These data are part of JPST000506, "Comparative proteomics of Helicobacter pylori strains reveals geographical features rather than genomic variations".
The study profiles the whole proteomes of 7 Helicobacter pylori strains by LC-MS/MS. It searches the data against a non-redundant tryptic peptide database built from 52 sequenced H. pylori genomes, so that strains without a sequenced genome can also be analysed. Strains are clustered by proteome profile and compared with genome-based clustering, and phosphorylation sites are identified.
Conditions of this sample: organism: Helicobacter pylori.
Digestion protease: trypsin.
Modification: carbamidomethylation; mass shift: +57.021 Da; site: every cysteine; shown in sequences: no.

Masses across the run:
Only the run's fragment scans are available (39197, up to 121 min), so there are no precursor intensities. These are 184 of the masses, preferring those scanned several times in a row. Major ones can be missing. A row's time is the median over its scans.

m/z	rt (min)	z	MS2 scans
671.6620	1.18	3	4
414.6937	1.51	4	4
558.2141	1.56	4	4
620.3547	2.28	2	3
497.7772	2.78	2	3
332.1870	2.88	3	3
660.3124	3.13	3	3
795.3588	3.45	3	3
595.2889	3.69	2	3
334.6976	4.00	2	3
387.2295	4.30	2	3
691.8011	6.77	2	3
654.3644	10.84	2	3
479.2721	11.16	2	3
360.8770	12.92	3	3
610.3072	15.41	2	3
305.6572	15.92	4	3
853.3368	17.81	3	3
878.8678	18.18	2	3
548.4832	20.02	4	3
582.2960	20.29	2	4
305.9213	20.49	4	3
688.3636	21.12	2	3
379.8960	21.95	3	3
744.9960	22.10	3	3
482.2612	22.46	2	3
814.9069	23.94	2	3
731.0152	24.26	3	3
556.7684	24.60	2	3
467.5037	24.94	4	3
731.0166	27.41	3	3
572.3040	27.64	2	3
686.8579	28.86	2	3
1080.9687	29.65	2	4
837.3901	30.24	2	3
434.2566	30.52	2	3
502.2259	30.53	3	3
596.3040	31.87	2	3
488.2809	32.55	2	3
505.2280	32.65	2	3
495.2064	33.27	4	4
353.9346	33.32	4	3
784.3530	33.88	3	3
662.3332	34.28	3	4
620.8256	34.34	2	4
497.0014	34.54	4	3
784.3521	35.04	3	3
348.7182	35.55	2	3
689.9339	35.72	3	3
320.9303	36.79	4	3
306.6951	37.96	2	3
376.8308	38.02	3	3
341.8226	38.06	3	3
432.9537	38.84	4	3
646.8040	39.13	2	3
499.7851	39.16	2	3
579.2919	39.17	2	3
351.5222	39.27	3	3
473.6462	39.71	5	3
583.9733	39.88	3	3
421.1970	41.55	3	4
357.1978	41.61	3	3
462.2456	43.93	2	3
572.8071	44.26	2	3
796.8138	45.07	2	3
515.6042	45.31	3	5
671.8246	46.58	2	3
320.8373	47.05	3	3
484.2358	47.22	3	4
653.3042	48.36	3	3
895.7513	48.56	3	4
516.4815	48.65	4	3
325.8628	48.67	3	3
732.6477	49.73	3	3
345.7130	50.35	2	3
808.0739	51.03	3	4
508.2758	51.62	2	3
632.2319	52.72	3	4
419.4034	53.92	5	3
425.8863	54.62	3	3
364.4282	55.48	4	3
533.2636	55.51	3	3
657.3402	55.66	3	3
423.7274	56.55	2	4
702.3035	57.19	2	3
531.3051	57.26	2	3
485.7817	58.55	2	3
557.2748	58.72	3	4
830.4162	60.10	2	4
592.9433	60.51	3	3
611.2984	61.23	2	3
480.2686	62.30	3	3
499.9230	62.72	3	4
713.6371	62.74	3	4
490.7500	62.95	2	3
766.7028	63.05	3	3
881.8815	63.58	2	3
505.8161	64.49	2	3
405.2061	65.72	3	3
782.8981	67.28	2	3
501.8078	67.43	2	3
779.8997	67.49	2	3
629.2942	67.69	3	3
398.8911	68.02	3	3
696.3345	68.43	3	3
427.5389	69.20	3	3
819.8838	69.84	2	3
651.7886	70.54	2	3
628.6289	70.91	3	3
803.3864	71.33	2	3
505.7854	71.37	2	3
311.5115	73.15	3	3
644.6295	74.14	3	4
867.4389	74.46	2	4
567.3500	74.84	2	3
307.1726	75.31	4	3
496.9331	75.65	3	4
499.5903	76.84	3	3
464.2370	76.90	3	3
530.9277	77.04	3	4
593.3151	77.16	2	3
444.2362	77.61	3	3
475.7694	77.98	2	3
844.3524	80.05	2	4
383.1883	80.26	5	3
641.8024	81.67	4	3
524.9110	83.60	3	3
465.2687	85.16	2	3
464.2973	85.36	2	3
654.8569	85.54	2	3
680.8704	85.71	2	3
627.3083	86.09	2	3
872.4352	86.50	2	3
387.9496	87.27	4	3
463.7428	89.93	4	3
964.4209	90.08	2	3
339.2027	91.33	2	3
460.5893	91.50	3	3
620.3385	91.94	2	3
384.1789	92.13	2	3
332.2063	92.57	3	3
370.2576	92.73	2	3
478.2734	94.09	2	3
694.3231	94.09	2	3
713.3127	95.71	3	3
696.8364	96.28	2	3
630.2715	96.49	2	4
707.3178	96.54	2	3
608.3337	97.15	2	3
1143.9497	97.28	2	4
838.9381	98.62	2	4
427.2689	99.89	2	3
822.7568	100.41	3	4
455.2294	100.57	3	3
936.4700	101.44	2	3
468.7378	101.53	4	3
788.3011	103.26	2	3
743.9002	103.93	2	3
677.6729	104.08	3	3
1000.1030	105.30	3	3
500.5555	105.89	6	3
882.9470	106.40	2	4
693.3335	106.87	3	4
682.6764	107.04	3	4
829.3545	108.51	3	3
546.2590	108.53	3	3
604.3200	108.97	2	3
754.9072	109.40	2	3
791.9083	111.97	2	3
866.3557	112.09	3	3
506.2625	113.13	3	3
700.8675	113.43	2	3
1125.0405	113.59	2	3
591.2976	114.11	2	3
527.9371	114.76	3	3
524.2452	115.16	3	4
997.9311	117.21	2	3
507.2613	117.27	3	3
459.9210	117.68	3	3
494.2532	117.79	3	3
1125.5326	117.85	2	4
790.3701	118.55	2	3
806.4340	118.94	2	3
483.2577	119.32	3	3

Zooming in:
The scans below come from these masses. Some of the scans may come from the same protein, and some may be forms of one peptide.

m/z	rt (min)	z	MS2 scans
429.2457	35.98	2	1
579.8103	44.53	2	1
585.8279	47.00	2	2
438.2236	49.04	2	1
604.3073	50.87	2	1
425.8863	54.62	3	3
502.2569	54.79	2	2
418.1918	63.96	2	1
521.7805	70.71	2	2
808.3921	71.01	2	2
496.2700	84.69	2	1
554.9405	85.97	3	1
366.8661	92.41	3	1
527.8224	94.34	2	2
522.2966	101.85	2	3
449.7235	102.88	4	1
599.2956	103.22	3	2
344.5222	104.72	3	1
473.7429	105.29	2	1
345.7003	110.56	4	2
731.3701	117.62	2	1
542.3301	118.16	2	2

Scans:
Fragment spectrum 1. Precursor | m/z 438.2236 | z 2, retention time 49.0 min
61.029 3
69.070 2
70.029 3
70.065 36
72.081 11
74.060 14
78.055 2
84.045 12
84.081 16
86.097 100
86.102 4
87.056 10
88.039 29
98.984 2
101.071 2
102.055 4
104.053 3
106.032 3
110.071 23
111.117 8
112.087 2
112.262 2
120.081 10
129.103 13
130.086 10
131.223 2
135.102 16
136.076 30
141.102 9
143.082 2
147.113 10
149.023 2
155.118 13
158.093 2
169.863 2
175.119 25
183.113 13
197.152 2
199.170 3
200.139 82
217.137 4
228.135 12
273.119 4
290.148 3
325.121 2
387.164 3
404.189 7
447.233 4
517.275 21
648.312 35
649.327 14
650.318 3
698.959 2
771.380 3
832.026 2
Interpreted peaks: 175.119 = y_1, 290.148 = y_2, 404.189 = y_3, 517.275 = y_4, 648.312 = y_5, 228.135 = b_2, 158.093 = y_1-NH3, 273.119 = y_2-NH3, 387.164 = y_3-NH3, 87.056 = a_1, 200.139 = a_2, 86.097 = immonium L/I, 88.039 = immonium D, 104.053 = immonium M, 112.087 = immonium R-NH3
Peptide call: NIMLNDR 98%
Protein: DNA ligase (ligA, Q9ZLM1)

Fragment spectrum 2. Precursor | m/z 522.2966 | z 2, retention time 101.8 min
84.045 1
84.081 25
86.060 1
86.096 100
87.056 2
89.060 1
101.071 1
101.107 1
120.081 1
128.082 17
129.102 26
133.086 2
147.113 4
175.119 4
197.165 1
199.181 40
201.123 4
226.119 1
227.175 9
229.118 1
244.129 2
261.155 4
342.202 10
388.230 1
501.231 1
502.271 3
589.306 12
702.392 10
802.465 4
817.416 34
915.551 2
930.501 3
Interpreted peaks: 175.119 = y_1, 388.230 = y_4, 502.271 = y_5, 589.306 = y_6, 702.392 = y_7, 817.416 = y_8, 930.501 = y_9, 227.175 = b_2, 342.202 = b_3, 199.181 = a_2, 201.123 = int(LS), 229.118 = int(ID), 86.096 = immonium L/I, 87.056 = immonium N
Peptide call: IIDLSNAAAR 99%
Protein: Endolytic peptidoglycan transglycosylase RlpA (rlpA, O26091)

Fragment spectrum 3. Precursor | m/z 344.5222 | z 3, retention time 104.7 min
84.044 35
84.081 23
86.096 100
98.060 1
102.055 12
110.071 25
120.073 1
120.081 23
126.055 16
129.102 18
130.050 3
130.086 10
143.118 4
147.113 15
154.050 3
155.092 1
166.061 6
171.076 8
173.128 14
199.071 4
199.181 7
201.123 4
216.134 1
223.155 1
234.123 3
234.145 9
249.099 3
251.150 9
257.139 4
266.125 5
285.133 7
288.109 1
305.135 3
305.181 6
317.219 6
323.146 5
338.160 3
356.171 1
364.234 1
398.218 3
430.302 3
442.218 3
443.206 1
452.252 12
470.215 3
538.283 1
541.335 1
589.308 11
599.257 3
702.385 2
Interpreted peaks: 147.113 = y_1, 234.145 = y_2, 305.181 = y_3, 452.252 = y_4, 589.308 = y_5, 702.385 = y_6, 129.102 = y_1-H2O, 130.086 = y_1-NH3, 216.134 = y_2-H2O, 199.071 = b_2-H2O, 102.055 = a_1, 173.128 = int(SL-CO), 201.123 = int(SL), 223.155 = int(IH-CO), 251.150 = int(IH), 257.139 = int(HF-CO), 285.133 = int(HF), 356.171 = int(HFA), 364.234 = int(LIH), 398.218 = int(IHF), 443.206 = int(HFAS), 84.044 = immonium E-H2O, 84.081 = immonium K-NH3, 86.096 = immonium L/I, 110.071 = immonium H, 120.081 = immonium F
Peptide call: ESLIHFASK 99%
Protein: DNA ligase (ligA, Q9ZLM1)
Likely interfering peptide: HQGFEIGLK, charge 3, m/z 343.52; its peaks: 266.125 = b_2, 317.219 = y_3, 323.146 = b_3, 430.302 = y_4, 470.215 = b_4, 599.257 = b_5

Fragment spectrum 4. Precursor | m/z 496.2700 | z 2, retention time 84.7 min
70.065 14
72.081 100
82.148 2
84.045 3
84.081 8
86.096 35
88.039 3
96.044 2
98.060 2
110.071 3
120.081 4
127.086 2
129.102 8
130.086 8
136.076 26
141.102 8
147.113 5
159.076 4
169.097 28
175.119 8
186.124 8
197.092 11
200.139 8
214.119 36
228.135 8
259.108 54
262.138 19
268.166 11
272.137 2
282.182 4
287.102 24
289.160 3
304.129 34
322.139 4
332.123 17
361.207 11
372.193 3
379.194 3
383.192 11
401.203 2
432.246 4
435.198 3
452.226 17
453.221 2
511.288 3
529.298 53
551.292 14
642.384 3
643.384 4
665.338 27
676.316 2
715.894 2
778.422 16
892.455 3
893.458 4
Interpreted peaks: 175.119 = y_1, 289.160 = y_2, 452.226 = y_3, 551.292 = y_4, 665.338 = y_5, 778.422 = y_6, 892.455 = y_7, 214.119 = b_2, 272.137 = y_2-NH3, 435.198 = y_3-NH3, 197.092 = b_2-NH3, 186.124 = a_2, 200.139 = int(NL-CO), 228.135 = int(NL), 72.081 = immonium V, 86.096 = immonium L/I, 136.076 = immonium Y, 893.458 = y_7 13C
Peptide call: VNLNVYNR 99%
Protein: Lipid A deacylase LpxR family protein (EC547_00070, A0AB37V1S1)

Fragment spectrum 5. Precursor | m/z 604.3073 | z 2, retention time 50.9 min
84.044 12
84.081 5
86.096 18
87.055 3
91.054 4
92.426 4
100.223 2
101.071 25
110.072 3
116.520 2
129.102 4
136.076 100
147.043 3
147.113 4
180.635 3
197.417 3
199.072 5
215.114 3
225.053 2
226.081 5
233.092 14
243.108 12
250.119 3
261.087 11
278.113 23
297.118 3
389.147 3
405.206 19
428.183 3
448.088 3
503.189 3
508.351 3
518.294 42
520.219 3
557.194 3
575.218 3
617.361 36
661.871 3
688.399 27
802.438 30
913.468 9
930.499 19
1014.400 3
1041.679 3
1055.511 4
Interpreted peaks: 405.206 = y_3, 518.294 = y_4, 617.361 = y_5, 688.399 = y_6, 802.438 = y_7, 930.499 = y_8, 278.113 = b_2, 520.219 = b_4, 913.468 = y_8-NH3, 261.087 = b_2-NH3, 389.147 = b_3-NH3, 503.189 = b_4-NH3, 250.119 = a_2, 215.114 = int(NQ-CO), 243.108 = int(NQ), 84.044 = immonium E-H2O, 86.096 = immonium L/I, 87.055 = immonium N, 101.071 = immonium Q, 136.076 = immonium Y
Peptide call: YNQNAVLTRE 99%
Protein: Endolytic peptidoglycan transglycosylase RlpA (rlpA, O26091)

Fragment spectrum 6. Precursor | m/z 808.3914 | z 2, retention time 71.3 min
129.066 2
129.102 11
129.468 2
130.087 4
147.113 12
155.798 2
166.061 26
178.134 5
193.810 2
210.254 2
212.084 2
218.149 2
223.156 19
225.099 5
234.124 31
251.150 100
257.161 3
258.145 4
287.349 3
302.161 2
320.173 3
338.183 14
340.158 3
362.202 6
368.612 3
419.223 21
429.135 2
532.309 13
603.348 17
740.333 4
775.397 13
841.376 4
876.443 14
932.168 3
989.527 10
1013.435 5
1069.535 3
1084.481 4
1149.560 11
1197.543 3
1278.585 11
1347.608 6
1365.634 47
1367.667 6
Interpreted peaks: 147.113 = y_1, 362.202 = y_3, 419.223 = y_4, 532.309 = y_5, 603.348 = y_6, 775.397 = y_8, 876.443 = y_9, 989.527 = y_10, 1149.560 = y_11, 1278.585 = y_12, 1365.634 = y_13, 251.150 = b_2, 338.183 = b_3, 740.333 = b_6, 841.376 = b_7, 1013.435 = b_9, 1084.481 = b_10, 1197.543 = b_11, 129.102 = y_1-H2O, 130.087 = y_1-NH3, 257.161 = y_2-H2O, 258.145 = y_2-NH3, 1347.608 = y_13-H2O, 320.173 = b_3-H2O, 223.156 = a_2, 225.099 = int(HS)
Peptide call: LHSECLTGDALGSQK 99%
Protein: GTP cyclohydrolase-2 (ribA, A0A086RTH6)

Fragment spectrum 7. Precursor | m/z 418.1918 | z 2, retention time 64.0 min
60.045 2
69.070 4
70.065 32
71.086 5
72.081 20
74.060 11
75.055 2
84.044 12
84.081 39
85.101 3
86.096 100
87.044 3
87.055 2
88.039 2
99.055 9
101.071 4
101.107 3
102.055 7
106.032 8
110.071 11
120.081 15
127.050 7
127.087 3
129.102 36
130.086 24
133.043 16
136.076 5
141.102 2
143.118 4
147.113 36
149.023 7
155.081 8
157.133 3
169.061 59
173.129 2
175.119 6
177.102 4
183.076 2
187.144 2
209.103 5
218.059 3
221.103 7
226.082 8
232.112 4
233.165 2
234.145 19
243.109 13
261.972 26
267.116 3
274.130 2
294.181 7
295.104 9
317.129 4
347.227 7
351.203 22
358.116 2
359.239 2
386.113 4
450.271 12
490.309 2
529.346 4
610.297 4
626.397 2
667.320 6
Interpreted peaks: 147.113 = y_1, 294.181 = y_2, 351.203 = y_3, 450.271 = y_4, 610.297 = y_5, 667.320 = y_6, 169.061 = b_2, 226.082 = b_3, 386.113 = b_4, 129.102 = y_1-H2O, 130.086 = y_1-NH3, 358.116 = a_4, 317.129 = int(GCV), 72.081 = immonium V, 84.081 = immonium K-NH3, 101.107 = immonium K, 120.081 = immonium F, 133.043 = immonium C(cam)
Peptide call: AN[Ammonia-loss]GCVGFK 75%
Protein: Glycolate oxidase subunit GlcD (B0X56_02965, A0ABD6QXW4), if the peptide is right

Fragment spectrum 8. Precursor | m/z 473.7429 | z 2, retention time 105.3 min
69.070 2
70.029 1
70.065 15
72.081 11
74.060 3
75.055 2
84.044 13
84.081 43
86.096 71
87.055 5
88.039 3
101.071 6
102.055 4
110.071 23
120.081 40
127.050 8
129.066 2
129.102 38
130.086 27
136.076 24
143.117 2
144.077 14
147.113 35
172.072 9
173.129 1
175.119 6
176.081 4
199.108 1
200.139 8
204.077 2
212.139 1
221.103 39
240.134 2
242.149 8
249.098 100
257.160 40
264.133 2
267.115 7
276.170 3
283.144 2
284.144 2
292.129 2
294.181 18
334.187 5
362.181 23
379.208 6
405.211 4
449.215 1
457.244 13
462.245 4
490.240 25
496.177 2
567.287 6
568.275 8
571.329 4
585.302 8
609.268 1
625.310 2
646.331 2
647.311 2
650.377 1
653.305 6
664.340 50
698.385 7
Interpreted peaks: 147.113 = y_1, 294.181 = y_2, 457.244 = y_3, 585.302 = y_4, 698.385 = y_5, 249.098 = b_2, 362.181 = b_3, 490.240 = b_4, 653.305 = b_5, 129.102 = y_1-H2O, 130.086 = y_1-NH3, 276.170 = y_2-H2O, 568.275 = y_4-NH3, 84.044 = a_1, 221.103 = a_2, 334.187 = a_3, 462.245 = a_4, 625.310 = a_5, 242.149 = int(IQ), 264.133 = int(QY-CO), 292.129 = int(QY), 379.208 = int(HIQ), 405.211 = int(IQY), 84.081 = immonium K-NH3, 86.096 = immonium L/I, 101.071 = immonium Q, 110.071 = immonium H, 120.081 = immonium F, 136.076 = immonium Y
Peptide call: [Gln->pyro-Glu]-QHIQYFK 99%
Protein: Glycolate oxidase subunit GlcD (B0X56_02965, A0ABD6QXW4)

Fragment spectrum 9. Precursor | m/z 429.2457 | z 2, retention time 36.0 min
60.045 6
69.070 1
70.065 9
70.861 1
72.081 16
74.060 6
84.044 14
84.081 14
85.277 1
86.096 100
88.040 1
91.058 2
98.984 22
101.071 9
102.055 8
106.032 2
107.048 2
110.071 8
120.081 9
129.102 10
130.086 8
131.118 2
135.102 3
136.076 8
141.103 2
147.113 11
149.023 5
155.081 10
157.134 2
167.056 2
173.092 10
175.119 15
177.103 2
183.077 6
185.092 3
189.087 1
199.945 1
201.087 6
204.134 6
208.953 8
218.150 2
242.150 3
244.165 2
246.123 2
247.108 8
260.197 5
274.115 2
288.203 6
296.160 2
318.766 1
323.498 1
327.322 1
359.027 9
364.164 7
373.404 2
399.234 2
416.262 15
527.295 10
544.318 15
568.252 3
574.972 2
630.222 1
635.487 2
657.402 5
Interpreted peaks: 175.119 = y_1, 288.203 = y_2, 416.262 = y_3, 544.318 = y_4, 657.402 = y_5, 201.087 = b_2, 399.234 = y_3-NH3, 527.295 = y_4-NH3, 183.077 = b_2-H2O, 296.160 = b_3-H2O, 102.055 = a_1, 173.092 = a_2, 242.150 = int(LQ), 84.044 = immonium E-H2O, 86.096 = immonium L/I, 101.071 = immonium Q
Peptide call: EALQQLR 85%
Protein: Holliday junction branch migration complex subunit RuvA (ruvA, Q9ZKW9)

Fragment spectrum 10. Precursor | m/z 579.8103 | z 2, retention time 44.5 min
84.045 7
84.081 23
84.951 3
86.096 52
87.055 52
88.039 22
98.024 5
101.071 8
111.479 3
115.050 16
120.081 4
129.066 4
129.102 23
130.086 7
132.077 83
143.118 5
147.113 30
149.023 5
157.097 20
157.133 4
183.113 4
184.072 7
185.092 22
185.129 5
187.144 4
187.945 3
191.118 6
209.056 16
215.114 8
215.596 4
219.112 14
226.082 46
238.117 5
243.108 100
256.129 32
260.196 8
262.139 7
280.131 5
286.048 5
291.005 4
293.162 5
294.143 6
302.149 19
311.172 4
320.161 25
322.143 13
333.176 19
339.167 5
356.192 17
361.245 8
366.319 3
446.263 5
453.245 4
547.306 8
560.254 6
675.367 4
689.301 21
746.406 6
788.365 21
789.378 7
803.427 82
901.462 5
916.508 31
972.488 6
Interpreted peaks: 147.113 = y_1, 262.139 = y_2, 333.176 = y_3, 446.263 = y_4, 547.306 = y_5, 675.367 = y_6, 746.406 = y_7, 803.427 = y_8, 916.508 = y_9, 243.108 = b_2, 356.192 = b_3, 129.102 = y_1-H2O, 130.086 = y_1-NH3, 226.082 = b_2-NH3, 339.167 = b_3-NH3, 87.055 = a_1, 215.114 = a_2, 129.066 = int(GA), 157.133 = int(LA-CO), 185.129 = int(LA), 84.045 = immonium Q-NH3, 84.081 = immonium K-NH3, 86.096 = immonium L/I, 88.039 = immonium D, 101.071 = immonium Q
Peptide call: NQIGAQTLADK 99%
Protein: Endolytic peptidoglycan transglycosylase RlpA (rlpA, O26091)

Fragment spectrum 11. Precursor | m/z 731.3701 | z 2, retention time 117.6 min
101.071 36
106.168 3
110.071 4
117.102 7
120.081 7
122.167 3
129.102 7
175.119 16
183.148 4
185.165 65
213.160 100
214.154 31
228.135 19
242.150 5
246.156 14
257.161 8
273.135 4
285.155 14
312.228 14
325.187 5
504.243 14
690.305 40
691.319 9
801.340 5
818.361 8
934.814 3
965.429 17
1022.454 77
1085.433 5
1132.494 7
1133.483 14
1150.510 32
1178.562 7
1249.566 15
Interpreted peaks: 175.119 = y_1, 246.156 = y_2, 504.243 = y_4, 690.305 = y_6, 818.361 = y_7, 965.429 = y_8, 1022.454 = y_9, 1150.510 = y_10, 213.160 = b_2, 312.228 = b_3, 801.340 = y_7-NH3, 1132.494 = y_10-H2O, 1133.483 = y_10-NH3, 185.165 = a_2, 228.135 = int(VQ), 285.155 = int(VQG), 101.071 = immonium Q, 120.081 = immonium F
Peptide call: VLVQGFQGEEEAR 99%
Protein: a variant or close relative of Endolytic peptidoglycan transglycosylase RlpA (rlpA, O26091)

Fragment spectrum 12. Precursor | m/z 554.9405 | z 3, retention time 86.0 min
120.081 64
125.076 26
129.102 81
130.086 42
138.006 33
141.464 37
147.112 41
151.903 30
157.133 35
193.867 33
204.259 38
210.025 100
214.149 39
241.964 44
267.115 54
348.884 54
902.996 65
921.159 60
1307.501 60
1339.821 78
Interpreted peaks: none made
Peptide call: not identified

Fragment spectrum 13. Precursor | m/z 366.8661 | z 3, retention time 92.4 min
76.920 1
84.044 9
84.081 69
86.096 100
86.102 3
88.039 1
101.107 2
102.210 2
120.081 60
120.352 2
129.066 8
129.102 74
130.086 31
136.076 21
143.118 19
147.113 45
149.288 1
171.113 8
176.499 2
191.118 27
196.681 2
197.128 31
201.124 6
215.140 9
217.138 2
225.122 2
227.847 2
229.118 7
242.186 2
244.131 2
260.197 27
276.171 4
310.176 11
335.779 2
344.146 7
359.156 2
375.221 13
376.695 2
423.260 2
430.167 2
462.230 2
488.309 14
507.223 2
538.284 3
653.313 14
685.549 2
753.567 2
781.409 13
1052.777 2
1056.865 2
Interpreted peaks: 147.113 = y_1, 310.176 = y_2, 423.260 = y_3, 538.284 = y_4, 653.313 = y_5, 781.409 = y_6, 171.113 = b_2, 129.102 = y_1-H2O, 130.086 = y_1-NH3, 143.118 = a_2, 201.124 = int(DL-CO), 229.118 = int(DL), 244.131 = int(KD), 276.171 = int(FK), 344.146 = int(DDL), 359.156 = int(KDD), 84.081 = immonium K-NH3, 86.096 = immonium L/I, 88.039 = immonium D, 101.107 = immonium K, 120.081 = immonium F, 136.076 = immonium Y
Peptide call: VAFKDDLYK 99%
Protein: Endolytic peptidoglycan transglycosylase RlpA (rlpA, O26091)

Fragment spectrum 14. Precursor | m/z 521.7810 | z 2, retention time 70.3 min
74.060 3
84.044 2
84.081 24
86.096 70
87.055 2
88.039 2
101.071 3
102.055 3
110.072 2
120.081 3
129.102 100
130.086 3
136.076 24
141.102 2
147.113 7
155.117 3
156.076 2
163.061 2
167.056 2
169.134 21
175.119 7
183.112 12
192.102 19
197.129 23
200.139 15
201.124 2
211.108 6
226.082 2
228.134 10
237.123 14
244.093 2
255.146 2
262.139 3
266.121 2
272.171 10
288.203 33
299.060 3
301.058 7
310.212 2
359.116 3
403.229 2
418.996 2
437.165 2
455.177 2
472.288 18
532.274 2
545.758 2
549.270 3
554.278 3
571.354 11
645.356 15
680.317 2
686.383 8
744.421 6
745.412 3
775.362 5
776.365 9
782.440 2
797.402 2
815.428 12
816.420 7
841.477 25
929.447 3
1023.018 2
Interpreted peaks: 175.119 = y_1, 272.171 = y_2, 472.288 = y_4, 571.354 = y_5, 686.383 = y_6, 815.428 = y_7, 228.134 = b_2, 255.146 = y_2-NH3, 211.108 = b_2-NH3, 455.177 = b_4-NH3, 200.139 = a_2, 74.060 = immonium T, 84.044 = immonium E-H2O, 86.096 = immonium L/I, 87.055 = immonium N, 88.039 = immonium D, 102.055 = immonium E
Peptide call: LNEDVTVPR 99%
Protein: Glycolate oxidase subunit GlcD (B0X56_02965, A0ABD6QXW4)

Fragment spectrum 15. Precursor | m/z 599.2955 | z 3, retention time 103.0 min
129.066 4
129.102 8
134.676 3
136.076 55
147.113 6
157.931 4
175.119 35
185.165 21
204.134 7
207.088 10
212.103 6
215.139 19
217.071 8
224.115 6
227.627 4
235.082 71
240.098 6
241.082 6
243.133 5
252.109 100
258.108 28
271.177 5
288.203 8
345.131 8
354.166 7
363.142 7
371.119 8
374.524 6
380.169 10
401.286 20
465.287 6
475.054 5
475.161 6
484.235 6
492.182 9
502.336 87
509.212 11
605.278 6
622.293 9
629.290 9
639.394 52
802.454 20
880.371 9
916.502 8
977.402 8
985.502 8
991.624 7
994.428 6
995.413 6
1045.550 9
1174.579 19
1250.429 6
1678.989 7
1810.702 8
Interpreted peaks: 175.119 = y_1, 288.203 = y_2, 401.286 = y_3, 502.336 = y_4, 639.394 = y_5, 802.454 = y_6, 916.502 = y_7, 1045.550 = y_8, 1174.579 = y_9, 252.109 = b_2, 380.169 = b_3, 509.212 = b_4, 622.293 = b_5, 880.371 = b_7, 994.428 = b_8, 271.177 = y_2-NH3, 235.082 = b_2-NH3, 363.142 = b_3-NH3, 492.182 = b_4-NH3, 605.278 = b_5-NH3, 977.402 = b_8-NH3, 224.115 = a_2, 215.139 = int(TL), 240.098 = int(QE-H2O), 243.133 = int(EI), 258.108 = int(QE), 136.076 = immonium Y
Peptide call: NHQEIEENYHTLIR 99%
Protein: DNA ligase (ligA, Q9ZLM1)

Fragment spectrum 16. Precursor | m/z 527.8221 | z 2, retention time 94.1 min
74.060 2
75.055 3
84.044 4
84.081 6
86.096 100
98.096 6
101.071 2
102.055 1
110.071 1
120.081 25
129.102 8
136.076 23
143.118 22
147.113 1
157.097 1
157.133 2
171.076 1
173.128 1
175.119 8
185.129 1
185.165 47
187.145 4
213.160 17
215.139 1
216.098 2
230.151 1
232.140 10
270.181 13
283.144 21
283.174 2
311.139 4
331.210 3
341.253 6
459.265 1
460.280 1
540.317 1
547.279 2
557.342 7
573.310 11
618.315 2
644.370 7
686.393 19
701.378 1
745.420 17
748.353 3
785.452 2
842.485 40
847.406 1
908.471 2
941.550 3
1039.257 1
Interpreted peaks: 175.119 = y_1, 232.140 = y_2, 331.210 = y_3, 459.265 = y_4, 573.310 = y_5, 686.393 = y_6, 785.452 = y_7, 842.485 = y_8, 941.550 = y_9, 213.160 = b_2, 270.181 = b_3, 185.165 = a_2, 129.102 = int(VG-CO), 157.097 = int(VG), 84.044 = immonium Q-NH3, 86.096 = immonium L/I, 101.071 = immonium Q
Peptide call: IVGVINQVGR 99%
Protein: DNA ligase (ligA, Q9ZLM1)

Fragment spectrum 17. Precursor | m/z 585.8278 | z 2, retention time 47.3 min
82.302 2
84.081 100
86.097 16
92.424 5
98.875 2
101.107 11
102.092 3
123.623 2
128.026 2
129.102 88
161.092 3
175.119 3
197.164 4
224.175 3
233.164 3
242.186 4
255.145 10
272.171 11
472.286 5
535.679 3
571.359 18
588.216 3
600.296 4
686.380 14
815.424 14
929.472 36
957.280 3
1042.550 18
Against scan 14, the neutral mass is about 128.09 Da heavier. Shared peaks include that scan's y_1, y_2, y_4, y_5, y_6 and y_7.
Interpreted peaks: 175.119 = y_1, 272.171 = y_2, 472.286 = y_4, 571.359 = y_5, 686.380 = y_6, 815.424 = y_7, 929.472 = y_8, 1042.550 = y_9, 242.186 = b_2, 600.296 = b_5, 255.145 = y_2-NH3, 224.175 = b_2-H2O, 101.107 = a_1, 84.081 = immonium K-NH3, 86.097 = immonium L/I
Peptide call: KLNEDVTVPR 99%
Protein: Glycolate oxidase subunit GlcD (B0X56_02965, A0ABD6QXW4)

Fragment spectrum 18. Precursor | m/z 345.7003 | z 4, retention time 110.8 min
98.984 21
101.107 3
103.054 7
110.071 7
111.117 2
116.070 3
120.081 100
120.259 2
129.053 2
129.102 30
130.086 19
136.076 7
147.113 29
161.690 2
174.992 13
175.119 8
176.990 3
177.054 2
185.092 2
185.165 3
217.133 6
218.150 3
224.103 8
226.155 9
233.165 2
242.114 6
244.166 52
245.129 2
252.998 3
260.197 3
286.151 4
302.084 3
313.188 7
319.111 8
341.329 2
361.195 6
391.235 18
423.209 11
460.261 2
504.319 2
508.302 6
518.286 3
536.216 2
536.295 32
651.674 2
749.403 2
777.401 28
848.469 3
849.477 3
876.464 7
Interpreted peaks: 147.113 = y_1, 244.166 = y_2, 391.235 = y_3, 504.319 = y_4, 286.151 = b_2, 423.209 = b_3, 536.295 = b_4, 777.401 = b_7, 876.464 = b_8, 129.102 = y_1-H2O, 130.086 = y_1-NH3, 226.155 = y_2-H2O, 518.286 = b_4-H2O, 508.302 = a_4, 749.403 = a_7, 848.469 = a_8, 185.092 = int(PS), 217.133 = int(FP-CO), 224.103 = int(PSG-H2O), 242.114 = int(PSG), 245.129 = int(FP), 101.107 = immonium K, 110.071 = immonium H, 120.081 = immonium F, 849.477 = a_8 13C
Peptide call: ERHLPSGVIFPK 99%
Protein: Glycolate oxidase subunit GlcD (B0X56_02965, A0ABD6QXW4)

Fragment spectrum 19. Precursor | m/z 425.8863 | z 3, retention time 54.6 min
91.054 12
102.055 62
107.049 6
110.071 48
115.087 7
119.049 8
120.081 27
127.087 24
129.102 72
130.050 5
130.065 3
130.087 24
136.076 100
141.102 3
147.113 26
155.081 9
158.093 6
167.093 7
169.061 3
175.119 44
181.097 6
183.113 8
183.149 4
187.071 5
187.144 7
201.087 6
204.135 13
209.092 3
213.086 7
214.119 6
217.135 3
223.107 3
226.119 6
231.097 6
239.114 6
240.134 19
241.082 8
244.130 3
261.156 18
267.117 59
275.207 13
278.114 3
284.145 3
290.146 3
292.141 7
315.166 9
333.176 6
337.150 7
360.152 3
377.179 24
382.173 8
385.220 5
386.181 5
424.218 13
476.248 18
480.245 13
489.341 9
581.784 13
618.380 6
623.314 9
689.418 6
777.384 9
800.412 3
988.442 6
Interpreted peaks: 175.119 = y_1, 290.146 = y_2, 377.179 = y_3, 476.248 = y_4, 623.314 = y_5, 777.384 = y_7, 581.784 = y_10^2+, 800.412 = b_7, 158.093 = y_1-NH3, 360.152 = y_3-NH3, 315.166 = a_3, 120.081 = immonium F
Peptide call: INDRGPFVSDR 99%
Protein: Endolytic peptidoglycan transglycosylase RlpA (rlpA, O26091)

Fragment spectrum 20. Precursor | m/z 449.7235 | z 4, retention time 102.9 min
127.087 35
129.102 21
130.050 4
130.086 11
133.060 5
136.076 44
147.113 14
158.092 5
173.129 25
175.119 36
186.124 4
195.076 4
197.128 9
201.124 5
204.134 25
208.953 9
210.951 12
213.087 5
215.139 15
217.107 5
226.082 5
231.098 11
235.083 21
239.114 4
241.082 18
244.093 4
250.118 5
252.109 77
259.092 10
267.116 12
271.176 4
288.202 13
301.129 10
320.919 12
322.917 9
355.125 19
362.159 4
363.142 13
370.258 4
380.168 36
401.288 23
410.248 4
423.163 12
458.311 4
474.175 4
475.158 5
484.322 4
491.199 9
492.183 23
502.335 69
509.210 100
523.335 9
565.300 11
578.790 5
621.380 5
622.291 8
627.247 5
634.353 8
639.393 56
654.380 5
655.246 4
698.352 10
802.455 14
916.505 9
The same neutral mass as scan 15, at another charge and at about the same time. Shared peaks include that scan's b_5, y_1, y_2, y_3, y_4, y_5, y_6 and y_7.
Interpreted peaks: 175.119 = y_1, 288.202 = y_2, 401.288 = y_3, 502.335 = y_4, 639.393 = y_5, 802.455 = y_6, 916.505 = y_7, 252.109 = b_2, 380.168 = b_3, 509.210 = b_4, 622.291 = b_5, 158.092 = y_1-NH3, 271.176 = y_2-NH3, 484.322 = y_4-H2O, 621.380 = y_5-H2O, 578.790 = y_9-H2O^2+, 235.083 = b_2-NH3, 362.159 = b_3-H2O, 363.142 = b_3-NH3, 491.199 = b_4-H2O, 492.183 = b_4-NH3, 197.128 = int(TL-H2O), 215.139 = int(TL), 226.082 = int(EN-H2O), 231.098 = int(EE-CO), 239.114 = int(HT), 241.082 = int(EE-H2O), 244.093 = int(EN), 259.092 = int(EE), 301.129 = int(YH), 136.076 = immonium Y
Peptide call: NHQEIEENYHTLIR 99%
Protein: DNA ligase (ligA, Q9ZLM1)

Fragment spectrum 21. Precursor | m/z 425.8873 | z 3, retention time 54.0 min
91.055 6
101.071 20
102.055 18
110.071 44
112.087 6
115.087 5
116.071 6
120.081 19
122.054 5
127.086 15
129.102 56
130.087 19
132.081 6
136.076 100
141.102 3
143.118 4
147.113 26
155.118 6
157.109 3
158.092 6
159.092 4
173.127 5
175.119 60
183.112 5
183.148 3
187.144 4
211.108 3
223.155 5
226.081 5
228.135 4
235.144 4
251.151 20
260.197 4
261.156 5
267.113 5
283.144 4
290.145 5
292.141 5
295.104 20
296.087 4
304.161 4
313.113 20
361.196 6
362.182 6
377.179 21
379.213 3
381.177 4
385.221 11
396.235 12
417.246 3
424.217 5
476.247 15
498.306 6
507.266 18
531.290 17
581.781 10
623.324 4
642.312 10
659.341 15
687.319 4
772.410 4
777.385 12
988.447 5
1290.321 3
The same precursor as scan 19. Recurring here: scan 19's y_1, y_2, y_3, y_4, y_5, y_7 and y_10^2+.
Interpreted peaks: 175.119 = y_1, 290.145 = y_2, 377.179 = y_3, 476.247 = y_4, 623.324 = y_5, 777.385 = y_7, 581.781 = y_10^2+, 228.135 = b_2, 157.109 = y_1-H2O, 158.092 = y_1-NH3, 211.108 = b_2-NH3, 112.087 = immonium R-NH3, 120.081 = immonium F
Peptide call: INDRGPFVSDR 99%
Protein: Endolytic peptidoglycan transglycosylase RlpA (rlpA, O26091)

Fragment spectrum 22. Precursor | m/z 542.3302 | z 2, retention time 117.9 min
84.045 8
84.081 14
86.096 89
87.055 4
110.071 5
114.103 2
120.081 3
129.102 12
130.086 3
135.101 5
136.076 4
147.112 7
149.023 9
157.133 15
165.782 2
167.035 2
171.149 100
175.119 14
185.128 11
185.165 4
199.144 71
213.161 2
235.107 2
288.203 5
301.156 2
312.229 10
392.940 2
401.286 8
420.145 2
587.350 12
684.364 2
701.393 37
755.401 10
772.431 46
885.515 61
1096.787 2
Interpreted peaks: 175.119 = y_1, 288.203 = y_2, 401.286 = y_3, 587.350 = y_5, 701.393 = y_6, 772.431 = y_7, 885.515 = y_8, 199.144 = b_2, 312.229 = b_3, 684.364 = y_6-NH3, 755.401 = y_7-NH3, 171.149 = a_2, 157.133 = int(LA-CO), 185.128 = int(LA), 185.165 = int(VL-CO), 213.161 = int(VL), 84.045 = immonium E-H2O, 86.096 = immonium L/I, 87.055 = immonium N
Peptide call: VVLANGEIIR 99%
Protein: Glycolate oxidase subunit GlcD (B0X56_02965, A0ABD6QXW4)

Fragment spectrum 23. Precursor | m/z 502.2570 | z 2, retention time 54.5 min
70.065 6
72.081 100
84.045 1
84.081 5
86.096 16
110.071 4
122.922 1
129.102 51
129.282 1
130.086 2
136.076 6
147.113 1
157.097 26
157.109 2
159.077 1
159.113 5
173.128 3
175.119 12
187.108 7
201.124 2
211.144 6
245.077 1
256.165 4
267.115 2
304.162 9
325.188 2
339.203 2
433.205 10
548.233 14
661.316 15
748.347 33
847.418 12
Interpreted peaks: 175.119 = y_1, 304.162 = y_2, 433.205 = y_3, 548.233 = y_4, 661.316 = y_5, 748.347 = y_6, 847.418 = y_7, 157.097 = b_2, 256.165 = b_3, 157.109 = y_1-H2O, 325.188 = b_4-H2O, 129.102 = a_2, 159.113 = int(VS-CO), 173.128 = int(SI-CO), 187.108 = int(VS), 201.124 = int(SI), 245.077 = int(DE), 72.081 = immonium V, 84.045 = immonium E-H2O, 86.096 = immonium L/I
Peptide call: GVVSIDEER 99%
Protein: Type I glyceraldehyde-3-phosphate dehydrogenase (gap, A0A7K1NZP3)

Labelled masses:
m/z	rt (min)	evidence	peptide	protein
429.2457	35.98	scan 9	EALQQLR	ruvA
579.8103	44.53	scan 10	NQIGAQTLADK	rlpA
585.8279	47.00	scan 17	KLNEDVTVPR	Glycolate oxidase subunit GlcD (A0ABD6QXW4)
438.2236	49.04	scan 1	NIMLNDR	ligA
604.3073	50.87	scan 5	YNQNAVLTRE	rlpA
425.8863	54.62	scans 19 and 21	INDRGPFVSDR	rlpA
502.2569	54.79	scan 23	GVVSIDEER	gap
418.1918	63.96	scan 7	AN[Ammonia-loss]GCVGFK (uncertain)	Glycolate oxidase subunit GlcD (A0ABD6QXW4), if the peptide is right
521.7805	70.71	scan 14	LNEDVTVPR	Glycolate oxidase subunit GlcD (A0ABD6QXW4)
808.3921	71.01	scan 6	LHSECLTGDALGSQK	ribA
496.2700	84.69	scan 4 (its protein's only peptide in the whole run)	VNLNVYNR	Lipid A deacylase LpxR family protein (A0AB37V1S1) (rests on one peptide)
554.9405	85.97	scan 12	unknown	-
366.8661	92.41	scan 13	VAFKDDLYK	rlpA
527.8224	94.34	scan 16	IVGVINQVGR	ligA
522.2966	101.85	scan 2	IIDLSNAAAR	rlpA
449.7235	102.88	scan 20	NHQEIEENYHTLIR	ligA
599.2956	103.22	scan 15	NHQEIEENYHTLIR	ligA
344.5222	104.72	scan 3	ESLIHFASK	ligA
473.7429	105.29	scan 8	[Gln->pyro-Glu]-QHIQYFK	Glycolate oxidase subunit GlcD (A0ABD6QXW4)
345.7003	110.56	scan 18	ERHLPSGVIFPK	Glycolate oxidase subunit GlcD (A0ABD6QXW4)
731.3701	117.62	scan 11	VLVQGFQGEEEAR	a variant or close relative of rlpA
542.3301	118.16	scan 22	VVLANGEIIR	Glycolate oxidase subunit GlcD (A0ABD6QXW4)

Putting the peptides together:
- Scans 1, 3, 15, 16 and 20: 4 peptides of DNA ligase (ligA, Q9ZLM1). These scans cover residues 254-267, 316-325, 360-366 and 427-435 of its 656 residues.
- Scans 2, 5, 10, 11, 13, 19 and 21: 6 peptides of Endolytic peptidoglycan transglycosylase RlpA (rlpA, O26091) or of its close relatives.
- Scans 8, 14, 17, 18 and 22: 5 peptides of Glycolate oxidase subunit GlcD (B0X56_02965, A0ABD6QXW4). These scans cover residues 5-11, 36-47, 169-178 and 338-347 of its 459 residues. Scan 7 may belong here too.